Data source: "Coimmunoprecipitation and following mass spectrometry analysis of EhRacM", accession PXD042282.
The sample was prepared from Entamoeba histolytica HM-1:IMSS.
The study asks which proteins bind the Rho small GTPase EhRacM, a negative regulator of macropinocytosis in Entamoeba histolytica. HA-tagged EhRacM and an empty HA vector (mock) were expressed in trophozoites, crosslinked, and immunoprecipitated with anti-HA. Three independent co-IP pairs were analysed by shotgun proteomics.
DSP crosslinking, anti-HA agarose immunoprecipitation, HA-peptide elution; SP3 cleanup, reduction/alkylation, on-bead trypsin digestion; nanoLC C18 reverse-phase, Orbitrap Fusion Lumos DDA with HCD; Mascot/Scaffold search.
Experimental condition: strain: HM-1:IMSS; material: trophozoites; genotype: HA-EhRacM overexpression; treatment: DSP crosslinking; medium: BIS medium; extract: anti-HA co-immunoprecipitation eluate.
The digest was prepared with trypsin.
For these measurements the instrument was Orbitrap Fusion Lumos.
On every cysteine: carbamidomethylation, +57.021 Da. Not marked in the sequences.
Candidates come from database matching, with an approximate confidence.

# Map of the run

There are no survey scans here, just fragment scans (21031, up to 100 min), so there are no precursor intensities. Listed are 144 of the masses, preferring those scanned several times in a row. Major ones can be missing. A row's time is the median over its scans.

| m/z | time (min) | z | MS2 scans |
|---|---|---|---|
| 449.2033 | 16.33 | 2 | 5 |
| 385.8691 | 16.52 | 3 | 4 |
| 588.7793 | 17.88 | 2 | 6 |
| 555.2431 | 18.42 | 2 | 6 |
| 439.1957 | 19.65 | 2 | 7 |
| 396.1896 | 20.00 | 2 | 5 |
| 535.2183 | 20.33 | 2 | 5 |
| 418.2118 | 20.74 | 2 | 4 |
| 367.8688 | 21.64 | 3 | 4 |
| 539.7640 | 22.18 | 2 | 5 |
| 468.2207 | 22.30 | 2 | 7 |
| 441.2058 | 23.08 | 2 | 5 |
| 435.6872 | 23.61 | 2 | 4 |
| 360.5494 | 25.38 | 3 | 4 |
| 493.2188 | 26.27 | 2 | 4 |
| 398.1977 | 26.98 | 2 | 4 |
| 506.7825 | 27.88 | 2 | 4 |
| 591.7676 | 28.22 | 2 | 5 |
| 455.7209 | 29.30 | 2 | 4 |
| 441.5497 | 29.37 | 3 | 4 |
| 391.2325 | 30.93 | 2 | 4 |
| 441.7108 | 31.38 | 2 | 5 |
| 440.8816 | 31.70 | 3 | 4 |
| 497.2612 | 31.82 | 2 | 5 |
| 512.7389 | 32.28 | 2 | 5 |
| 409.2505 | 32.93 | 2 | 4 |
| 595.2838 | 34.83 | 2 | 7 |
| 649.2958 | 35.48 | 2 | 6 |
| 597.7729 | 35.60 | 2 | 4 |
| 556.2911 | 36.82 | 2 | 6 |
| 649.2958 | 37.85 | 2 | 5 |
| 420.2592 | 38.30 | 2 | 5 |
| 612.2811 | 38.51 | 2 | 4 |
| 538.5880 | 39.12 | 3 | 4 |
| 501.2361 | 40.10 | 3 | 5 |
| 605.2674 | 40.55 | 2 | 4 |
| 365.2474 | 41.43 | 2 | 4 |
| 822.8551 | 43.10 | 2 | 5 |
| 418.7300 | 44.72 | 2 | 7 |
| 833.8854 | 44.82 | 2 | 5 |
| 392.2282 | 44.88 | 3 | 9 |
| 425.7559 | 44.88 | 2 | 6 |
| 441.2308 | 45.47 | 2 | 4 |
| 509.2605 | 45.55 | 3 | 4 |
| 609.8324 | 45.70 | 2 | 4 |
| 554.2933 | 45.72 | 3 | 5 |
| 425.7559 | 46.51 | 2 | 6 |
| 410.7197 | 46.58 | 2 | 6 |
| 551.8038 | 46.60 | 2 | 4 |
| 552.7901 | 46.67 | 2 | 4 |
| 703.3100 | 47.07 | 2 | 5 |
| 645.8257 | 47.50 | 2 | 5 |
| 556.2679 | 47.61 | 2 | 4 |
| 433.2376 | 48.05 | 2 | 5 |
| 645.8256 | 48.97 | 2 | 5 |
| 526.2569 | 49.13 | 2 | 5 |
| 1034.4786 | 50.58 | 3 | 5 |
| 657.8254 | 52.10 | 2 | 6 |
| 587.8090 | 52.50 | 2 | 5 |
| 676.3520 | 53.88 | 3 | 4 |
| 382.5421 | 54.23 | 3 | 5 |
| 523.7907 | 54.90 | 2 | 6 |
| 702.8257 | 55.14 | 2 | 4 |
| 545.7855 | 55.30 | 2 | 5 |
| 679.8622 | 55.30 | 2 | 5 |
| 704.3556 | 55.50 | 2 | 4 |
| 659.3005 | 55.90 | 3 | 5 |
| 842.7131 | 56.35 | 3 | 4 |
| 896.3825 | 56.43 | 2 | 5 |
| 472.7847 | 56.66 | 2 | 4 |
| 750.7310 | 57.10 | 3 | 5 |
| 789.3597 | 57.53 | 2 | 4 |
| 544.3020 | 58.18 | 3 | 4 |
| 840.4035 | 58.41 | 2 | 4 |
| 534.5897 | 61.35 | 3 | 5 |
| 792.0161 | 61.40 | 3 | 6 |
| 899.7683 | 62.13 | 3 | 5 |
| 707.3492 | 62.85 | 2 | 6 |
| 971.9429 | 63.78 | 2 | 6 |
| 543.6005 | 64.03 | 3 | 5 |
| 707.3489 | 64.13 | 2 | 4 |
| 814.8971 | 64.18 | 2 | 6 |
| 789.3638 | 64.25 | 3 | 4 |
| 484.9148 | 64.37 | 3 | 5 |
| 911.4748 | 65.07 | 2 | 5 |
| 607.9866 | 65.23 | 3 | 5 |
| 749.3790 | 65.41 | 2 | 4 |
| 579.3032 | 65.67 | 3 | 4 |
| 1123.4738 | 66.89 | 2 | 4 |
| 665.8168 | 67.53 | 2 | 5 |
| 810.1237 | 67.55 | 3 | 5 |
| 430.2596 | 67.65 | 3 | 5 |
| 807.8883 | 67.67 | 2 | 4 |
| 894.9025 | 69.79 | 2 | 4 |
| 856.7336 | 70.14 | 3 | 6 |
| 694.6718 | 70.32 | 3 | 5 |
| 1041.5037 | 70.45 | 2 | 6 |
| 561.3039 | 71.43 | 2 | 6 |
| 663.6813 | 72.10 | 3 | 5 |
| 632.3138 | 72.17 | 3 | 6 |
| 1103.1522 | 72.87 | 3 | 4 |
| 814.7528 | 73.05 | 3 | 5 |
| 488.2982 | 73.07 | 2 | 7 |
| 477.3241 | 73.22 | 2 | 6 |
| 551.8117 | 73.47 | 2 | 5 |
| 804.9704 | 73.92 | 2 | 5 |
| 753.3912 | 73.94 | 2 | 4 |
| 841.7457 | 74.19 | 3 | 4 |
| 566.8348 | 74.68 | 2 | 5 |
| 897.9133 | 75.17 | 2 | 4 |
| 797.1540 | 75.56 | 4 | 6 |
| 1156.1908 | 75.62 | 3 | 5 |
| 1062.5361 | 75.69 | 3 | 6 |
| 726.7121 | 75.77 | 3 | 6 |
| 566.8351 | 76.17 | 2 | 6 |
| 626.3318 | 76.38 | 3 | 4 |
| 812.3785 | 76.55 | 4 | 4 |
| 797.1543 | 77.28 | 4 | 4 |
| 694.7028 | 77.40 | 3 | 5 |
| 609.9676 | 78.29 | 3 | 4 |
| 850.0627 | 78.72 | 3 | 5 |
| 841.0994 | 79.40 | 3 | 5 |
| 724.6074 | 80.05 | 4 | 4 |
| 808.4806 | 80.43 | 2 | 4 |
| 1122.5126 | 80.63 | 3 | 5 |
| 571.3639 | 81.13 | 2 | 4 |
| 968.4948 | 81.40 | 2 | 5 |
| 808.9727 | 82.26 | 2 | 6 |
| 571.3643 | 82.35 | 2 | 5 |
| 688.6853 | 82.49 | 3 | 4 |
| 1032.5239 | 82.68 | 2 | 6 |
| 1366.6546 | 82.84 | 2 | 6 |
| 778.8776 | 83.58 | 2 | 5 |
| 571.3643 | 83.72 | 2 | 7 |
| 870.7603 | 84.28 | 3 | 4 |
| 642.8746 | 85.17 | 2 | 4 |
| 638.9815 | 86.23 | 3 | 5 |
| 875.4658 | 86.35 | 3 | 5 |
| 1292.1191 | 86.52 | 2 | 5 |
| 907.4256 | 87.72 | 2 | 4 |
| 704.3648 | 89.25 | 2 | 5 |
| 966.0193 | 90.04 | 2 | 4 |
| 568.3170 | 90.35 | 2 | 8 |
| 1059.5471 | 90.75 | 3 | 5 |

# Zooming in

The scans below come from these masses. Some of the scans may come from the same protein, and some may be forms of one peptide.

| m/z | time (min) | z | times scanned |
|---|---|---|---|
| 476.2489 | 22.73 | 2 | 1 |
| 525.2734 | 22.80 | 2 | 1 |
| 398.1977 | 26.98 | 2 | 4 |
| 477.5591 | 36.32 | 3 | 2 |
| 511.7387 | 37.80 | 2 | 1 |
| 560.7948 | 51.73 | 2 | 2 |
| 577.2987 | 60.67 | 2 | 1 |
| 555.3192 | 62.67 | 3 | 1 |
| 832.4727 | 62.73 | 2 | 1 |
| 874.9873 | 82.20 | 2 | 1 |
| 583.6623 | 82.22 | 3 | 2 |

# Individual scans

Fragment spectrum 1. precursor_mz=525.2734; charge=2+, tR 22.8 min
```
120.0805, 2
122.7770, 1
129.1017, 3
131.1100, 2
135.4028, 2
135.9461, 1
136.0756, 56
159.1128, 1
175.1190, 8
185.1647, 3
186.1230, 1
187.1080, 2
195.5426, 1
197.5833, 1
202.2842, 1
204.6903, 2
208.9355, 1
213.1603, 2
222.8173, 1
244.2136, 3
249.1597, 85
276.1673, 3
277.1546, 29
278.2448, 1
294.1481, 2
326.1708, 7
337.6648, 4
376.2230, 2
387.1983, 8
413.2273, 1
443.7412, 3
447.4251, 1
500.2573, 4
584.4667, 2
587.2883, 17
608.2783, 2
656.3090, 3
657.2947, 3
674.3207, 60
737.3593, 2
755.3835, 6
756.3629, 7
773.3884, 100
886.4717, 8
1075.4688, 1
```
Best match: YIVSSSHTR
Confidence: confident
Also possible: none close
Interpreted peaks:
```
120.0805, 2 (unassigned)
122.7770, 1 (unassigned)
129.1017, 3 (unassigned)
131.1100, 2 (unassigned)
135.4028, 2 (unassigned)
135.9461, 1 (unassigned)
136.0756, 56 (imm Y)
159.1128, 1 (internal VS-CO)
175.1190, 8 (y1)
185.1647, 3 (internal IV-CO)
186.1230, 1 (unassigned)
187.1080, 2 (internal VS)
195.5426, 1 (unassigned)
197.5833, 1 (unassigned)
202.2842, 1 (unassigned)
204.6903, 2 (unassigned)
208.9355, 1 (unassigned)
213.1603, 2 (internal IV)
222.8173, 1 (unassigned)
244.2136, 3 (unassigned)
249.1597, 85 (a2)
276.1673, 3 (y2)
277.1546, 29 (b2)
278.2448, 1 (unassigned)
294.1481, 2 (y5++)
326.1708, 7 (unassigned)
337.6648, 4 (y6++)
376.2230, 2 (b3)
387.1983, 8 (y7++)
413.2273, 1 (y3)
443.7412, 3 (y8++)
447.4251, 1 (unassigned)
500.2573, 4 (y4)
584.4667, 2 (unassigned)
587.2883, 17 (y5)
608.2783, 2 (unassigned)
656.3090, 3 (y6-H2O)
657.2947, 3 (y6-NH3)
674.3207, 60 (y6)
737.3593, 2 (unassigned)
755.3835, 6 (y7-H2O)
756.3629, 7 (b7-H2O)
773.3884, 100 (y7)
886.4717, 8 (y8)
1075.4688, 1 (unassigned)
```

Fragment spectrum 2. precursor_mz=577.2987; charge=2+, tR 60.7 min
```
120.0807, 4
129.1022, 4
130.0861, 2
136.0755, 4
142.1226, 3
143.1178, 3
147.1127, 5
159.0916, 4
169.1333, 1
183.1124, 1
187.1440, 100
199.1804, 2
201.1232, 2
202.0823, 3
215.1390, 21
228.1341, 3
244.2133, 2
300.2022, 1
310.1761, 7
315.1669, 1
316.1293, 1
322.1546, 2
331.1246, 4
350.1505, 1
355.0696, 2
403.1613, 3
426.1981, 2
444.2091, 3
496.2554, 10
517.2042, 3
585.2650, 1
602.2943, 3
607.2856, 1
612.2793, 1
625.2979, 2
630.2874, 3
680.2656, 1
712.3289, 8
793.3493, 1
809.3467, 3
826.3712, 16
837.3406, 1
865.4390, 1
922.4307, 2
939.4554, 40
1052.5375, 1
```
Best match: TILNSEWYK
Confidence: confident
Also possible: none close
Interpreted peaks:
```
120.0807, 4 (unassigned)
129.1022, 4 (y1-H2O)
130.0861, 2 (y1-NH3)
136.0755, 4 (imm Y)
142.1226, 3 (unassigned)
143.1178, 3 (unassigned)
147.1127, 5 (y1)
159.0916, 4 (imm W)
169.1333, 1 (unassigned)
183.1124, 1 (unassigned)
187.1440, 100 (a2)
199.1804, 2 (unassigned)
201.1232, 2 (unassigned)
202.0823, 3 (internal NS)
215.1390, 21 (b2)
228.1341, 3 (internal LN)
244.2133, 2 (unassigned)
300.2022, 1 (unassigned)
310.1761, 7 (y2)
315.1669, 1 (internal LNS)
316.1293, 1 (internal EW)
322.1546, 2 (internal WY-CO)
331.1246, 4 (internal NSE)
350.1505, 1 (internal WY)
355.0696, 2 (unassigned)
403.1613, 3 (internal SEW)
426.1981, 2 (unassigned)
444.2091, 3 (internal LNSE)
496.2554, 10 (y3)
517.2042, 3 (internal NSEW)
585.2650, 1 (unassigned)
602.2943, 3 (unassigned)
607.2856, 1 (y4-H2O)
612.2793, 1 (unassigned)
625.2979, 2 (y4)
630.2874, 3 (unassigned)
680.2656, 1 (unassigned)
712.3289, 8 (y5)
793.3493, 1 (unassigned)
809.3467, 3 (y6-NH3)
826.3712, 16 (y6)
837.3406, 1 (unassigned)
865.4390, 1 (unassigned)
922.4307, 2 (y7-NH3)
939.4554, 40 (y7)
1052.5375, 1 (y8)
```

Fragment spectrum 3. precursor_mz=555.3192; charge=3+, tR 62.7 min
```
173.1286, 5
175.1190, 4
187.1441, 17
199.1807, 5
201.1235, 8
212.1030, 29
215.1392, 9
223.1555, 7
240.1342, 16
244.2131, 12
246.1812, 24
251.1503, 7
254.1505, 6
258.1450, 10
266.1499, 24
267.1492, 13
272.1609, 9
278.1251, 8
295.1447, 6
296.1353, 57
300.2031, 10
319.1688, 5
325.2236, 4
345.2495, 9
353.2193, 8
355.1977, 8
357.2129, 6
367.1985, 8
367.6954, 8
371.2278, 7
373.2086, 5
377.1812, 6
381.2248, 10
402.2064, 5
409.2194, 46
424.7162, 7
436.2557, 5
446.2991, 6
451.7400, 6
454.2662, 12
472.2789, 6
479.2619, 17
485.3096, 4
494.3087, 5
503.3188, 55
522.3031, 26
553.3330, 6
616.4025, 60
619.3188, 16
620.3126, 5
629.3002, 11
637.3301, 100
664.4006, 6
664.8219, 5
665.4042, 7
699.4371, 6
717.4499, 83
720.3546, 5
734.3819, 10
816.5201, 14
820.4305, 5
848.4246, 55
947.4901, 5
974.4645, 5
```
Best match: SAHILDPNVTLGTVVK
Confidence: confident
Also possible: none close
Interpreted peaks:
```
173.1286, 5 (y3++)
175.1190, 4 (unassigned)
187.1441, 17 (unassigned)
199.1807, 5 (unassigned)
201.1235, 8 (internal VT)
212.1030, 29 (internal PN)
215.1392, 9 (y4-NH3++)
223.1555, 7 (internal HI-CO)
240.1342, 16 (internal GTV-H2O)
244.2131, 12 (unassigned)
246.1812, 24 (y2)
251.1503, 7 (internal HI)
254.1505, 6 (internal TLG-H2O)
258.1450, 10 (internal GTV)
266.1499, 24 (unassigned)
267.1492, 13 (unassigned)
272.1609, 9 (internal TLG)
278.1251, 8 (b3-H2O)
295.1447, 6 (unassigned)
296.1353, 57 (b3)
300.2031, 10 (unassigned)
319.1688, 5 (b6++)
325.2236, 4 (unassigned)
345.2495, 9 (y3)
353.2193, 8 (unassigned)
355.1977, 8 (unassigned)
357.2129, 6 (internal GTVV)
367.1985, 8 (unassigned)
367.6954, 8 (b7++)
371.2278, 7 (internal VTLG)
373.2086, 5 (internal TLGT)
377.1812, 6 (unassigned)
381.2248, 10 (a4)
402.2064, 5 (unassigned)
409.2194, 46 (b4)
424.7162, 7 (b8++)
436.2557, 5 (unassigned)
446.2991, 6 (y4)
451.7400, 6 (unassigned)
454.2662, 12 (unassigned)
472.2789, 6 (unassigned)
479.2619, 17 (internal HILD)
485.3096, 4 (y5-H2O)
494.3087, 5 (a5)
503.3188, 55 (y5)
522.3031, 26 (b5)
553.3330, 6 (unassigned)
616.4025, 60 (y6)
619.3188, 16 (b6-H2O)
620.3126, 5 (unassigned)
629.3002, 11 (unassigned)
637.3301, 100 (b6)
664.4006, 6 (unassigned)
664.8219, 5 (unassigned)
665.4042, 7 (unassigned)
699.4371, 6 (y7-H2O)
717.4499, 83 (y7)
720.3546, 5 (unassigned)
734.3819, 10 (b7)
816.5201, 14 (y8)
820.4305, 5 (a8)
848.4246, 55 (b8)
947.4901, 5 (b9)
974.4645, 5 (unassigned)
```

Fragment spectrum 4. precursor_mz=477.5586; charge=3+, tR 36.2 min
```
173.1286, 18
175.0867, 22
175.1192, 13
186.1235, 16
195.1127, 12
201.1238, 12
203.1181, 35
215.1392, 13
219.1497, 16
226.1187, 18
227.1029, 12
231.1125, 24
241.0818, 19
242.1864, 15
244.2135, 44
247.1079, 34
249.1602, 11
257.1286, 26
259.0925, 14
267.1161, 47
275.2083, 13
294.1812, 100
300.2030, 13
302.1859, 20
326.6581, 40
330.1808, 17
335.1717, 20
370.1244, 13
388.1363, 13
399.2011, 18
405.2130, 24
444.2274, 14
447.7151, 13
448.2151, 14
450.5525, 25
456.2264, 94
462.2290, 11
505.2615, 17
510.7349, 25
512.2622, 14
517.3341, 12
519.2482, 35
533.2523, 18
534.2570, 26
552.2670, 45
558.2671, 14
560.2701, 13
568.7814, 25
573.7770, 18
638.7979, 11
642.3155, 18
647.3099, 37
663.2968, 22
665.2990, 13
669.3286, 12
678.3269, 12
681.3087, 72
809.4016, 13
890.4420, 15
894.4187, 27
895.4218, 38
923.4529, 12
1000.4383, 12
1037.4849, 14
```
Best match: M[Oxidation]FVNNKEEEFK
Confidence: confident
Also possible: none close
Interpreted peaks:
```
173.1286, 18 (unassigned)
175.0867, 22 (unassigned)
175.1192, 13 (unassigned)
186.1235, 16 (unassigned)
195.1127, 12 (unassigned)
201.1238, 12 (unassigned)
203.1181, 35 (unassigned)
215.1392, 13 (unassigned)
219.1497, 16 (unassigned)
226.1187, 18 (unassigned)
227.1029, 12 (unassigned)
231.1125, 24 (b2-CH4SO)
241.0818, 19 (unassigned)
242.1864, 15 (unassigned)
244.2135, 44 (unassigned)
247.1079, 34 (unassigned)
249.1602, 11 (unassigned)
257.1286, 26 (unassigned)
259.0925, 14 (unassigned)
267.1161, 47 (a2)
275.2083, 13 (unassigned)
294.1812, 100 (y2)
300.2030, 13 (unassigned)
302.1859, 20 (unassigned)
326.6581, 40 (unassigned)
330.1808, 17 (b3-CH4SO)
335.1717, 20 (unassigned)
370.1244, 13 (internal EEE-H2O)
388.1363, 13 (internal EEE)
399.2011, 18 (unassigned)
405.2130, 24 (y3-H2O)
444.2274, 14 (b4-CH4SO)
447.7151, 13 (unassigned)
448.2151, 14 (unassigned)
450.5525, 25 (unassigned)
456.2264, 94 (parent-CH4SO+++)
462.2290, 11 (y7++)
505.2615, 17 (unassigned)
510.7349, 25 (y8-NH3++)
512.2622, 14 (unassigned)
517.3341, 12 (unassigned)
519.2482, 35 (y8++)
533.2523, 18 (unassigned)
534.2570, 26 (y4-H2O)
552.2670, 45 (y4)
558.2671, 14 (b5-CH4SO)
560.2701, 13 (y9-NH3++)
568.7814, 25 (y9++)
573.7770, 18 (unassigned)
638.7979, 11 (unassigned)
642.3155, 18 (y10++)
647.3099, 37 (unassigned)
663.2968, 22 (y5-H2O)
665.2990, 13 (unassigned)
669.3286, 12 (unassigned)
678.3269, 12 (unassigned)
681.3087, 72 (y5)
809.4016, 13 (y6)
890.4420, 15 (unassigned)
894.4187, 27 (unassigned)
895.4218, 38 (unassigned)
923.4529, 12 (y7)
1000.4383, 12 (unassigned)
1037.4849, 14 (y8)
```

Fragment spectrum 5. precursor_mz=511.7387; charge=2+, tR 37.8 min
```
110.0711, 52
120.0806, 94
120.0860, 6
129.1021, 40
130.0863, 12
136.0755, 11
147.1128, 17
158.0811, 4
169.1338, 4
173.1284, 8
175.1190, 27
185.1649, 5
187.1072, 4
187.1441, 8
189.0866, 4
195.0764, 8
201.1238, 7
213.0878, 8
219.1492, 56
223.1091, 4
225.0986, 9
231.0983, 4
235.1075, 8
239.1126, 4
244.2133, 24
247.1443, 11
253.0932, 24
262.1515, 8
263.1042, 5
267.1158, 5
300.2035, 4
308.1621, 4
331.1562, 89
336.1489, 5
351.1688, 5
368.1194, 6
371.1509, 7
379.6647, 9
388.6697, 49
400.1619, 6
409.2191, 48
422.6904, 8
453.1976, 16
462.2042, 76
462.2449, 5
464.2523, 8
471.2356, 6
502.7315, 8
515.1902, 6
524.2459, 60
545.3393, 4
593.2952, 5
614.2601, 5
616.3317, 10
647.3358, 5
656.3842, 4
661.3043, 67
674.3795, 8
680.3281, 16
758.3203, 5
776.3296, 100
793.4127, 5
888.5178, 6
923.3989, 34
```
Best match: VFDHDFSR
Confidence: confident
Also possible: none close
Interpreted peaks:
```
110.0711, 52 (imm H)
120.0806, 94 (imm F)
120.0860, 6 (unassigned)
129.1021, 40 (unassigned)
130.0863, 12 (unassigned)
136.0755, 11 (unassigned)
147.1128, 17 (unassigned)
158.0811, 4 (unassigned)
169.1338, 4 (unassigned)
173.1284, 8 (unassigned)
175.1190, 27 (y1)
185.1649, 5 (unassigned)
187.1072, 4 (unassigned)
187.1441, 8 (unassigned)
189.0866, 4 (unassigned)
195.0764, 8 (unassigned)
201.1238, 7 (unassigned)
213.0878, 8 (unassigned)
219.1492, 56 (a2)
223.1091, 4 (unassigned)
225.0986, 9 (internal DH-CO)
231.0983, 4 (unassigned)
235.1075, 8 (internal FS)
239.1126, 4 (unassigned)
244.2133, 24 (unassigned)
247.1443, 11 (b2)
253.0932, 24 (internal DH)
262.1515, 8 (y2)
263.1042, 5 (internal FD)
267.1158, 5 (unassigned)
300.2035, 4 (unassigned)
308.1621, 4 (unassigned)
331.1562, 89 (y5++)
336.1489, 5 (unassigned)
351.1688, 5 (unassigned)
368.1194, 6 (internal DHD)
371.1509, 7 (unassigned)
379.6647, 9 (y6-H2O++)
388.6697, 49 (y6++)
400.1619, 6 (internal FDH)
409.2191, 48 (y3)
422.6904, 8 (unassigned)
453.1976, 16 (y7-H2O++)
462.2042, 76 (y7++)
462.2449, 5 (unassigned)
464.2523, 8 (unassigned)
471.2356, 6 (unassigned)
502.7315, 8 (parent-H2O++)
515.1902, 6 (internal FDHD)
524.2459, 60 (y4)
545.3393, 4 (unassigned)
593.2952, 5 (unassigned)
614.2601, 5 (b5)
616.3317, 10 (unassigned)
647.3358, 5 (unassigned)
656.3842, 4 (unassigned)
661.3043, 67 (y5)
674.3795, 8 (unassigned)
680.3281, 16 (unassigned)
758.3203, 5 (y6-H2O)
776.3296, 100 (y6)
793.4127, 5 (unassigned)
888.5178, 6 (unassigned)
923.3989, 34 (y7)
```

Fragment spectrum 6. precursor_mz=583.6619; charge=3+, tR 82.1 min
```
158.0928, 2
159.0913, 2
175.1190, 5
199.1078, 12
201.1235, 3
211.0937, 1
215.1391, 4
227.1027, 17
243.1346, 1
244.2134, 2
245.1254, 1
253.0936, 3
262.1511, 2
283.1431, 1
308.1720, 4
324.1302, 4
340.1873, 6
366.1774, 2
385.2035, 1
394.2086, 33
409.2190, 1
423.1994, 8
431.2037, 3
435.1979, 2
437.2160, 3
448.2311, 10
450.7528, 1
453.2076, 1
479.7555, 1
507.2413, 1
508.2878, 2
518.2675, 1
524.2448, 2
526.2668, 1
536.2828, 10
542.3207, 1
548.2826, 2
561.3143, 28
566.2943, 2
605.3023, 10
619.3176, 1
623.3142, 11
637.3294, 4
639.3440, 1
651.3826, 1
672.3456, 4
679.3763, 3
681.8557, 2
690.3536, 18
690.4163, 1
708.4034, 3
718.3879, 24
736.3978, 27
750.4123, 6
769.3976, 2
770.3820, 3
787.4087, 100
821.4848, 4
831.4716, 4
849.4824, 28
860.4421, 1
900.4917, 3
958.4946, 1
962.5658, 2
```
Best match: VAHDISLLIPEIWSR
Confidence: confident
Also possible: none close
Interpreted peaks:
```
158.0928, 2 (y1-NH3)
159.0913, 2 (imm W)
175.1190, 5 (y1)
199.1078, 12 (internal PE-CO)
201.1235, 3 (internal IS)
211.0937, 1 (unassigned)
215.1391, 4 (internal EI-CO)
227.1027, 17 (internal PE)
243.1346, 1 (internal EI)
244.2134, 2 (unassigned)
245.1254, 1 (y2-NH3)
253.0936, 3 (internal HD)
262.1511, 2 (y2)
283.1431, 1 (unassigned)
308.1720, 4 (b3)
324.1302, 4 (internal AHD)
340.1873, 6 (internal IPE)
366.1774, 2 (internal HDI)
385.2035, 1 (y6-H2O++)
394.2086, 33 (y6++)
409.2190, 1 (unassigned)
423.1994, 8 (b4)
431.2037, 3 (y3-NH3)
435.1979, 2 (unassigned)
437.2160, 3 (internal AHDI)
448.2311, 10 (y3)
450.7528, 1 (y7++)
453.2076, 1 (internal HDIS)
479.7555, 1 (unassigned)
507.2413, 1 (unassigned)
508.2878, 2 (a5)
518.2675, 1 (b5-H2O)
524.2448, 2 (unassigned)
526.2668, 1 (internal PEIW)
536.2828, 10 (b5)
542.3207, 1 (unassigned)
548.2826, 2 (unassigned)
561.3143, 28 (y4)
566.2943, 2 (unassigned)
605.3023, 10 (b6-H2O)
619.3176, 1 (unassigned)
623.3142, 11 (b6)
637.3294, 4 (unassigned)
639.3440, 1 (unassigned)
651.3826, 1 (b12++)
672.3456, 4 (y5-H2O)
679.3763, 3 (unassigned)
681.8557, 2 (unassigned)
690.3536, 18 (y5)
690.4163, 1 (unassigned)
708.4034, 3 (a7)
718.3879, 24 (b7-H2O)
736.3978, 27 (b7)
750.4123, 6 (unassigned)
769.3976, 2 (y6-H2O)
770.3820, 3 (y6-NH3)
787.4087, 100 (y6)
821.4848, 4 (a8)
831.4716, 4 (b8-H2O)
849.4824, 28 (b8)
860.4421, 1 (unassigned)
900.4917, 3 (y7)
958.4946, 1 (unassigned)
962.5658, 2 (b9)
```

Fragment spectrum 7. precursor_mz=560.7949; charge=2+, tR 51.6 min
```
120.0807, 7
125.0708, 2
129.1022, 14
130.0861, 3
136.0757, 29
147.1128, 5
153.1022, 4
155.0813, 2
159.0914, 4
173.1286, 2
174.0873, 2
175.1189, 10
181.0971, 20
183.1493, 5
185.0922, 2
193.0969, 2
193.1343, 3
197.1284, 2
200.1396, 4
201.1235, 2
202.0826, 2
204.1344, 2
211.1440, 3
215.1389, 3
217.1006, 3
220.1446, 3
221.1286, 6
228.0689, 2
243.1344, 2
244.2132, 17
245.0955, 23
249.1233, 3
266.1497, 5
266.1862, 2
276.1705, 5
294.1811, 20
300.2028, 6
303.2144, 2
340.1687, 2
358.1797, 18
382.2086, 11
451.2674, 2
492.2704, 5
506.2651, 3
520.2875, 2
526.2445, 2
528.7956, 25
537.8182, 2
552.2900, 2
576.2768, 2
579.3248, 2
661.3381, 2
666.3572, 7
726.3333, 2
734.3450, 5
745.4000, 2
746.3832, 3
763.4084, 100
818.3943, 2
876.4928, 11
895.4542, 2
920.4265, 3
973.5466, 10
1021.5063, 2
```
Best match: M[Oxidation]PLPSQYLR
Confidence: confident
Also possible: none close
Interpreted peaks:
```
120.0807, 7 (unassigned)
125.0708, 2 (unassigned)
129.1022, 14 (unassigned)
130.0861, 3 (unassigned)
136.0757, 29 (imm Y)
147.1128, 5 (unassigned)
153.1022, 4 (unassigned)
155.0813, 2 (unassigned)
159.0914, 4 (unassigned)
173.1286, 2 (unassigned)
174.0873, 2 (unassigned)
175.1189, 10 (y1)
181.0971, 20 (b2-CH4SO)
183.1493, 5 (internal PL-CO)
185.0922, 2 (internal PS)
193.0969, 2 (unassigned)
193.1343, 3 (unassigned)
197.1284, 2 (unassigned)
200.1396, 4 (unassigned)
201.1235, 2 (unassigned)
202.0826, 2 (unassigned)
204.1344, 2 (unassigned)
211.1440, 3 (internal PL)
215.1389, 3 (unassigned)
217.1006, 3 (a2)
220.1446, 3 (unassigned)
221.1286, 6 (unassigned)
228.0689, 2 (unassigned)
243.1344, 2 (unassigned)
244.2132, 17 (unassigned)
245.0955, 23 (b2)
249.1233, 3 (unassigned)
266.1497, 5 (unassigned)
266.1862, 2 (unassigned)
276.1705, 5 (unassigned)
294.1811, 20 (b3-CH4SO)
300.2028, 6 (unassigned)
303.2144, 2 (unassigned)
340.1687, 2 (b3-H2O)
358.1797, 18 (b3)
382.2086, 11 (y6++)
451.2674, 2 (y3)
492.2704, 5 (unassigned)
506.2651, 3 (unassigned)
520.2875, 2 (unassigned)
526.2445, 2 (unassigned)
528.7956, 25 (parent-CH4SO++)
537.8182, 2 (unassigned)
552.2900, 2 (unassigned)
576.2768, 2 (unassigned)
579.3248, 2 (y4)
661.3381, 2 (unassigned)
666.3572, 7 (y5)
726.3333, 2 (unassigned)
734.3450, 5 (unassigned)
745.4000, 2 (y6-H2O)
746.3832, 3 (y6-NH3)
763.4084, 100 (y6)
818.3943, 2 (unassigned)
876.4928, 11 (y7)
895.4542, 2 (unassigned)
920.4265, 3 (unassigned)
973.5466, 10 (y8)
1021.5063, 2 (unassigned)
```

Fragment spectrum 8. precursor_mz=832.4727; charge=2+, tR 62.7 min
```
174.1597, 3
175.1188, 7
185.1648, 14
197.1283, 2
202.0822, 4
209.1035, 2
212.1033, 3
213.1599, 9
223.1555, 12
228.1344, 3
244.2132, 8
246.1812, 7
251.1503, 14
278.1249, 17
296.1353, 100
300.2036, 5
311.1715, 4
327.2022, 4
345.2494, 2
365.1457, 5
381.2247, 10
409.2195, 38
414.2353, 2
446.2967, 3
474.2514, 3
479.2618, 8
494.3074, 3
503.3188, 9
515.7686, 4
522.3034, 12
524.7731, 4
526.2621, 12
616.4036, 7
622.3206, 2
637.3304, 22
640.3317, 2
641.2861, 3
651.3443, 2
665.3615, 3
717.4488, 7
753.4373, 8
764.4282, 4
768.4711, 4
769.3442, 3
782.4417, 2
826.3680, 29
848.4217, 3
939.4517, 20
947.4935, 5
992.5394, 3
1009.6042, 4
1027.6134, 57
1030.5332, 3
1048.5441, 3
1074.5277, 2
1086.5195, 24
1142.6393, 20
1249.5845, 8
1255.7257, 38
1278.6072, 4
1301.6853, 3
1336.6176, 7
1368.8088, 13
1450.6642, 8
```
The same neutral mass as scan 3, in a different charge state and at about the same time. Shared peaks include scan 3's b8, b9, y2, y3, y4, y5, y6 and y7.
Best match: SAHILDPNVTLGTVVK
Confidence: confident
Also possible: none close
Interpreted peaks:
```
174.1597, 3 (unassigned)
175.1188, 7 (unassigned)
185.1648, 14 (unassigned)
197.1283, 2 (unassigned)
202.0822, 4 (unassigned)
209.1035, 2 (internal AH)
212.1033, 3 (internal PN)
213.1599, 9 (unassigned)
223.1555, 12 (internal HI-CO)
228.1344, 3 (unassigned)
244.2132, 8 (unassigned)
246.1812, 7 (y2)
251.1503, 14 (internal HI)
278.1249, 17 (b3-H2O)
296.1353, 100 (b3)
300.2036, 5 (unassigned)
311.1715, 4 (internal PNV)
327.2022, 4 (unassigned)
345.2494, 2 (y3)
365.1457, 5 (unassigned)
381.2247, 10 (a4)
409.2195, 38 (b4)
414.2353, 2 (unassigned)
446.2967, 3 (y4)
474.2514, 3 (b9++)
479.2618, 8 (internal HILD)
494.3074, 3 (a5)
503.3188, 9 (y5)
515.7686, 4 (b10-H2O++)
522.3034, 12 (b5)
524.7731, 4 (b10++)
526.2621, 12 (unassigned)
616.4036, 7 (y6)
622.3206, 2 (unassigned)
637.3304, 22 (b6)
640.3317, 2 (unassigned)
641.2861, 3 (unassigned)
651.3443, 2 (b13-H2O++)
665.3615, 3 (unassigned)
717.4488, 7 (y7)
753.4373, 8 (y14++)
764.4282, 4 (unassigned)
768.4711, 4 (unassigned)
769.3442, 3 (unassigned)
782.4417, 2 (unassigned)
826.3680, 29 (unassigned)
848.4217, 3 (b8)
939.4517, 20 (unassigned)
947.4935, 5 (b9)
992.5394, 3 (unassigned)
1009.6042, 4 (y10-H2O)
1027.6134, 57 (y10)
1030.5332, 3 (b10-H2O)
1048.5441, 3 (b10)
1074.5277, 2 (unassigned)
1086.5195, 24 (unassigned)
1142.6393, 20 (y11)
1249.5845, 8 (unassigned)
1255.7257, 38 (y12)
1278.6072, 4 (unassigned)
1301.6853, 3 (b13-H2O)
1336.6176, 7 (unassigned)
1368.8088, 13 (y13)
1450.6642, 8 (unassigned)
```
Probably co-isolated: VLNSYFIGQDSTYR (2+, m/z 831.91): y1 175.1188, b2 213.1599, b3 327.2022, b4 414.2353, y4 526.2621, y5 641.2861, y6 769.3442, y7 826.3680, y8 939.4517, y9 1086.5195, y10 1249.5845, y11 1336.6176, y12 1450.6642

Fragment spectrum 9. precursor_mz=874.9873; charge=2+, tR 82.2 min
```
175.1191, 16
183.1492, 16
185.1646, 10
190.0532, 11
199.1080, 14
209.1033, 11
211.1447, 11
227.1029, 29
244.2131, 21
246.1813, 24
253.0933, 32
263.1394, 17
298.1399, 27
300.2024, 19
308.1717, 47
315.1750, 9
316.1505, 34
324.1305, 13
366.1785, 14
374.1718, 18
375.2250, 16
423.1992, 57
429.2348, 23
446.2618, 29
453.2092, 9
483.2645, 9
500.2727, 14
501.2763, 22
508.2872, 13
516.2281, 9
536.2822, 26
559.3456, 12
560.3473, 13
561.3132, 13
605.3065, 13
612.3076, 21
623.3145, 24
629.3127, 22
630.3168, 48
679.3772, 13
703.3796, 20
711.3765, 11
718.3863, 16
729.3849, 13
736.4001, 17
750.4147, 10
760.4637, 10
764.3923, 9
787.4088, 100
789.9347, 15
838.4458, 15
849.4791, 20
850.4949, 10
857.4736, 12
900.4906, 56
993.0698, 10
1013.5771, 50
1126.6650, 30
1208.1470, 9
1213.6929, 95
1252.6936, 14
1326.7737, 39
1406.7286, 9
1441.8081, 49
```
Same neutral mass as scan 6, in a different charge state and at about the same time. Shared peaks include scan 6's b5, b6, b7, b8, y1, y4, y6 and y7.
Best match: VAHDISLLIPEIWSR
Confidence: confident
Also possible: none close
Interpreted peaks:
```
175.1191, 16 (y1)
183.1492, 16 (internal IP-CO)
185.1646, 10 (unassigned)
190.0532, 11 (unassigned)
199.1080, 14 (internal PE-CO)
209.1033, 11 (internal AH)
211.1447, 11 (internal IP)
227.1029, 29 (internal PE)
244.2131, 21 (unassigned)
246.1813, 24 (unassigned)
253.0933, 32 (internal HD)
263.1394, 17 (unassigned)
298.1399, 27 (internal DIS-H2O)
300.2024, 19 (unassigned)
308.1717, 47 (b3)
315.1750, 9 (unassigned)
316.1505, 34 (internal DIS)
324.1305, 13 (internal AHD)
366.1785, 14 (internal HDI)
374.1718, 18 (unassigned)
375.2250, 16 (unassigned)
423.1992, 57 (b4)
429.2348, 23 (internal DISL)
446.2618, 29 (unassigned)
453.2092, 9 (internal HDIS)
483.2645, 9 (unassigned)
500.2727, 14 (unassigned)
501.2763, 22 (unassigned)
508.2872, 13 (a5)
516.2281, 9 (unassigned)
536.2822, 26 (b5)
559.3456, 12 (unassigned)
560.3473, 13 (unassigned)
561.3132, 13 (y4)
605.3065, 13 (b6-H2O)
612.3076, 21 (unassigned)
623.3145, 24 (b6)
629.3127, 22 (unassigned)
630.3168, 48 (unassigned)
679.3772, 13 (unassigned)
703.3796, 20 (unassigned)
711.3765, 11 (unassigned)
718.3863, 16 (b7-H2O)
729.3849, 13 (unassigned)
736.4001, 17 (b7)
750.4147, 10 (unassigned)
760.4637, 10 (unassigned)
764.3923, 9 (unassigned)
787.4088, 100 (y6)
789.9347, 15 (y13++)
838.4458, 15 (unassigned)
849.4791, 20 (b8)
850.4949, 10 (unassigned)
857.4736, 12 (unassigned)
900.4906, 56 (y7)
993.0698, 10 (unassigned)
1013.5771, 50 (y8)
1126.6650, 30 (y9)
1208.1470, 9 (unassigned)
1213.6929, 95 (y10)
1252.6936, 14 (unassigned)
1326.7737, 39 (y11)
1406.7286, 9 (unassigned)
1441.8081, 49 (y12)
```

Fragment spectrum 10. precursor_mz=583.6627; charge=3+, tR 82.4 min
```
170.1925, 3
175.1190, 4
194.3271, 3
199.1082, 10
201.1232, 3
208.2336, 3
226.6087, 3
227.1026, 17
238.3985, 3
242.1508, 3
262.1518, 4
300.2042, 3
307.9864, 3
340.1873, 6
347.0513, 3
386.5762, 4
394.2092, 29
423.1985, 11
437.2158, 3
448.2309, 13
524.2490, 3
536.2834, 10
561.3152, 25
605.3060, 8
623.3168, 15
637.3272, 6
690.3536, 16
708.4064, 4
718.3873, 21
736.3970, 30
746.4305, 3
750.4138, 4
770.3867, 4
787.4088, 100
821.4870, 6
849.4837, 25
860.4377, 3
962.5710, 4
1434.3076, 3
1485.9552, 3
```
Same precursor as scan 6 and at about the same time. Shared peaks include that scan's b9, y1, y2, y3, y4, y5, y6 and y6++.
Best match: VAHDISLLIPEIWSR
Confidence: confident
Also possible: none close
Interpreted peaks:
```
170.1925, 3 (unassigned)
175.1190, 4 (y1)
194.3271, 3 (unassigned)
199.1082, 10 (internal PE-CO)
201.1232, 3 (internal IS)
208.2336, 3 (unassigned)
226.6087, 3 (unassigned)
227.1026, 17 (internal PE)
238.3985, 3 (unassigned)
242.1508, 3 (unassigned)
262.1518, 4 (y2)
300.2042, 3 (unassigned)
307.9864, 3 (unassigned)
340.1873, 6 (internal IPE)
347.0513, 3 (unassigned)
386.5762, 4 (unassigned)
394.2092, 29 (y6++)
423.1985, 11 (b4)
437.2158, 3 (internal AHDI)
448.2309, 13 (y3)
524.2490, 3 (unassigned)
536.2834, 10 (b5)
561.3152, 25 (y4)
605.3060, 8 (b6-H2O)
623.3168, 15 (b6)
637.3272, 6 (unassigned)
690.3536, 16 (y5)
708.4064, 4 (a7)
718.3873, 21 (b7-H2O)
736.3970, 30 (b7)
746.4305, 3 (unassigned)
750.4138, 4 (unassigned)
770.3867, 4 (y6-NH3)
787.4088, 100 (y6)
821.4870, 6 (a8)
849.4837, 25 (b8)
860.4377, 3 (unassigned)
962.5710, 4 (b9)
1434.3076, 3 (unassigned)
1485.9552, 3 (unassigned)
```

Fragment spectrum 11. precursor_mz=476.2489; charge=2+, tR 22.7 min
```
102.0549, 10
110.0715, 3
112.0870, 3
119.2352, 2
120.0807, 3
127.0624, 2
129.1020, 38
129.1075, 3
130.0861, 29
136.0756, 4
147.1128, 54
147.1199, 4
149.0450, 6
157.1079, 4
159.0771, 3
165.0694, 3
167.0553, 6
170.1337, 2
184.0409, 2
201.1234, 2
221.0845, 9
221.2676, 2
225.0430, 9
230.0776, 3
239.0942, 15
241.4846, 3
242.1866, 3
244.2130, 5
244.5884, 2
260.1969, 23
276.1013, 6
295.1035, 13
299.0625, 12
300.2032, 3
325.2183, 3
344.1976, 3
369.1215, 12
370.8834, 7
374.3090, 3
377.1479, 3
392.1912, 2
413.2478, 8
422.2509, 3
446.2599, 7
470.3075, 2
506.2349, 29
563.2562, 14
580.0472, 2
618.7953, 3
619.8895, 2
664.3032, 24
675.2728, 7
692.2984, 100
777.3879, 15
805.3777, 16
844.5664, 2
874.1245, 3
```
Best match: RYADGEIK
Confidence: confident
Also possible: none close
Interpreted peaks:
```
102.0549, 10 (imm E)
110.0715, 3 (unassigned)
112.0870, 3 (imm R-NH3)
119.2352, 2 (unassigned)
120.0807, 3 (unassigned)
127.0624, 2 (unassigned)
129.1020, 38 (y1-H2O)
129.1075, 3 (unassigned)
130.0861, 29 (y1-NH3)
136.0756, 4 (imm Y)
147.1128, 54 (y1)
147.1199, 4 (unassigned)
149.0450, 6 (unassigned)
157.1079, 4 (unassigned)
159.0771, 3 (unassigned)
165.0694, 3 (unassigned)
167.0553, 6 (unassigned)
170.1337, 2 (unassigned)
184.0409, 2 (unassigned)
201.1234, 2 (unassigned)
221.0845, 9 (unassigned)
221.2676, 2 (unassigned)
225.0430, 9 (unassigned)
230.0776, 3 (unassigned)
239.0942, 15 (unassigned)
241.4846, 3 (unassigned)
242.1866, 3 (y2-H2O)
244.2130, 5 (unassigned)
244.5884, 2 (unassigned)
260.1969, 23 (y2)
276.1013, 6 (unassigned)
295.1035, 13 (unassigned)
299.0625, 12 (unassigned)
300.2032, 3 (unassigned)
325.2183, 3 (unassigned)
344.1976, 3 (unassigned)
369.1215, 12 (unassigned)
370.8834, 7 (unassigned)
374.3090, 3 (unassigned)
377.1479, 3 (unassigned)
392.1912, 2 (unassigned)
413.2478, 8 (unassigned)
422.2509, 3 (unassigned)
446.2599, 7 (y4)
470.3075, 2 (unassigned)
506.2349, 29 (b4)
563.2562, 14 (b5)
580.0472, 2 (unassigned)
618.7953, 3 (unassigned)
619.8895, 2 (unassigned)
664.3032, 24 (a6)
675.2728, 7 (b6-NH3)
692.2984, 100 (b6)
777.3879, 15 (a7)
805.3777, 16 (b7)
844.5664, 2 (unassigned)
874.1245, 3 (unassigned)
```

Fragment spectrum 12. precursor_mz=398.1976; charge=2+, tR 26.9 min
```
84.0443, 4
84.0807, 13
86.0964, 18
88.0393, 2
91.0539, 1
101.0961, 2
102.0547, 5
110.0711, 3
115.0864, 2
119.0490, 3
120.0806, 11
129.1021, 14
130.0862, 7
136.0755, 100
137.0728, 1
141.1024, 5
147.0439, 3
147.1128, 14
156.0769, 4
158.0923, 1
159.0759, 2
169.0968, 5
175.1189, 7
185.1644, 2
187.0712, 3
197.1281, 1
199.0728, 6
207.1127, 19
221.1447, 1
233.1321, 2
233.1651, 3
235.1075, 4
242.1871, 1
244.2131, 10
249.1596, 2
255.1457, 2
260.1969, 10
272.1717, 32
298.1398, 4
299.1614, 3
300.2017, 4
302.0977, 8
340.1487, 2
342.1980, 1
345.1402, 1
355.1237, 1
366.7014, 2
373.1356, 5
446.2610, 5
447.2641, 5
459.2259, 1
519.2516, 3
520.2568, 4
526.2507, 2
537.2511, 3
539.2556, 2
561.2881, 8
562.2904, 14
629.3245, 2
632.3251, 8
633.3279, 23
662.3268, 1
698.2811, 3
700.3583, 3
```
Relative to scan 11, the neutral mass is about 156.10 Da lighter. Recurring here: scan 11's y1, y2 and y4.
Best match: YADGEIK
Confidence: confident
Also possible: none close
Interpreted peaks:
```
84.0443, 4 (imm E-H2O)
84.0807, 13 (imm K-NH3)
86.0964, 18 (imm L/I)
88.0393, 2 (imm D)
91.0539, 1 (unassigned)
101.0961, 2 (unassigned)
102.0547, 5 (imm E)
110.0711, 3 (unassigned)
115.0864, 2 (unassigned)
119.0490, 3 (unassigned)
120.0806, 11 (unassigned)
129.1021, 14 (y1-H2O)
130.0862, 7 (y1-NH3)
136.0755, 100 (imm Y)
137.0728, 1 (unassigned)
141.1024, 5 (unassigned)
147.0439, 3 (unassigned)
147.1128, 14 (y1)
156.0769, 4 (unassigned)
158.0923, 1 (unassigned)
159.0759, 2 (internal AD-CO)
169.0968, 5 (unassigned)
175.1189, 7 (unassigned)
185.1644, 2 (unassigned)
187.0712, 3 (internal AD)
197.1281, 1 (unassigned)
199.0728, 6 (unassigned)
207.1127, 19 (a2)
221.1447, 1 (unassigned)
233.1321, 2 (unassigned)
233.1651, 3 (unassigned)
235.1075, 4 (b2)
242.1871, 1 (y2-H2O)
244.2131, 10 (unassigned)
249.1596, 2 (unassigned)
255.1457, 2 (unassigned)
260.1969, 10 (y2)
272.1717, 32 (unassigned)
298.1398, 4 (unassigned)
299.1614, 3 (unassigned)
300.2017, 4 (unassigned)
302.0977, 8 (internal DGE)
340.1487, 2 (unassigned)
342.1980, 1 (unassigned)
345.1402, 1 (unassigned)
355.1237, 1 (unassigned)
366.7014, 2 (unassigned)
373.1356, 5 (internal ADGE)
446.2610, 5 (y4)
447.2641, 5 (unassigned)
459.2259, 1 (unassigned)
519.2516, 3 (unassigned)
520.2568, 4 (unassigned)
526.2507, 2 (unassigned)
537.2511, 3 (unassigned)
539.2556, 2 (unassigned)
561.2881, 8 (y5)
562.2904, 14 (unassigned)
629.3245, 2 (unassigned)
632.3251, 8 (y6)
633.3279, 23 (unassigned)
662.3268, 1 (unassigned)
698.2811, 3 (unassigned)
700.3583, 3 (unassigned)
```

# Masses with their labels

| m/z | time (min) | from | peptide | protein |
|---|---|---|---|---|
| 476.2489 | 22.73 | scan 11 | RYADGEIK | PEPCK1 |
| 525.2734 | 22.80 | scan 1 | YIVSSSHTR | PEPCK1 |
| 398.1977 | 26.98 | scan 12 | YADGEIK | PEPCK1 |
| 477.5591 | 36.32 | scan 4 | M[Oxidation]FVNNKEEEFK | PEPCK1 |
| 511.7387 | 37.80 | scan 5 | VFDHDFSR | PEPCK1 |
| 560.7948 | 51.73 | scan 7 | M[Oxidation]PLPSQYLR | PEPCK1 |
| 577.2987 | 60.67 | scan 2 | TILNSEWYK | PEPCK1 |
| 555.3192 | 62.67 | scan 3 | SAHILDPNVTLGTVVK | PEPCK1 |
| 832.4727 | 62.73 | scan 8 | SAHILDPNVTLGTVVK | PEPCK1 |
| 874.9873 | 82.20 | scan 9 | VAHDISLLIPEIWSR | PEPCK1 |
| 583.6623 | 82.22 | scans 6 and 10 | VAHDISLLIPEIWSR | PEPCK1 |

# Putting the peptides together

- Scans 1, 2, 3, 4, 5, 6, 7, 8, 9, 10, 11 and 12: 9 peptides of PPi-type phosphoenolpyruvate carboxykinase 1 (PEPCK1, C4LY96). These scans cover residues 503-513, 518-549, 613-621, 756-764, 920-934 and 1069-1077 of its 1151 residues.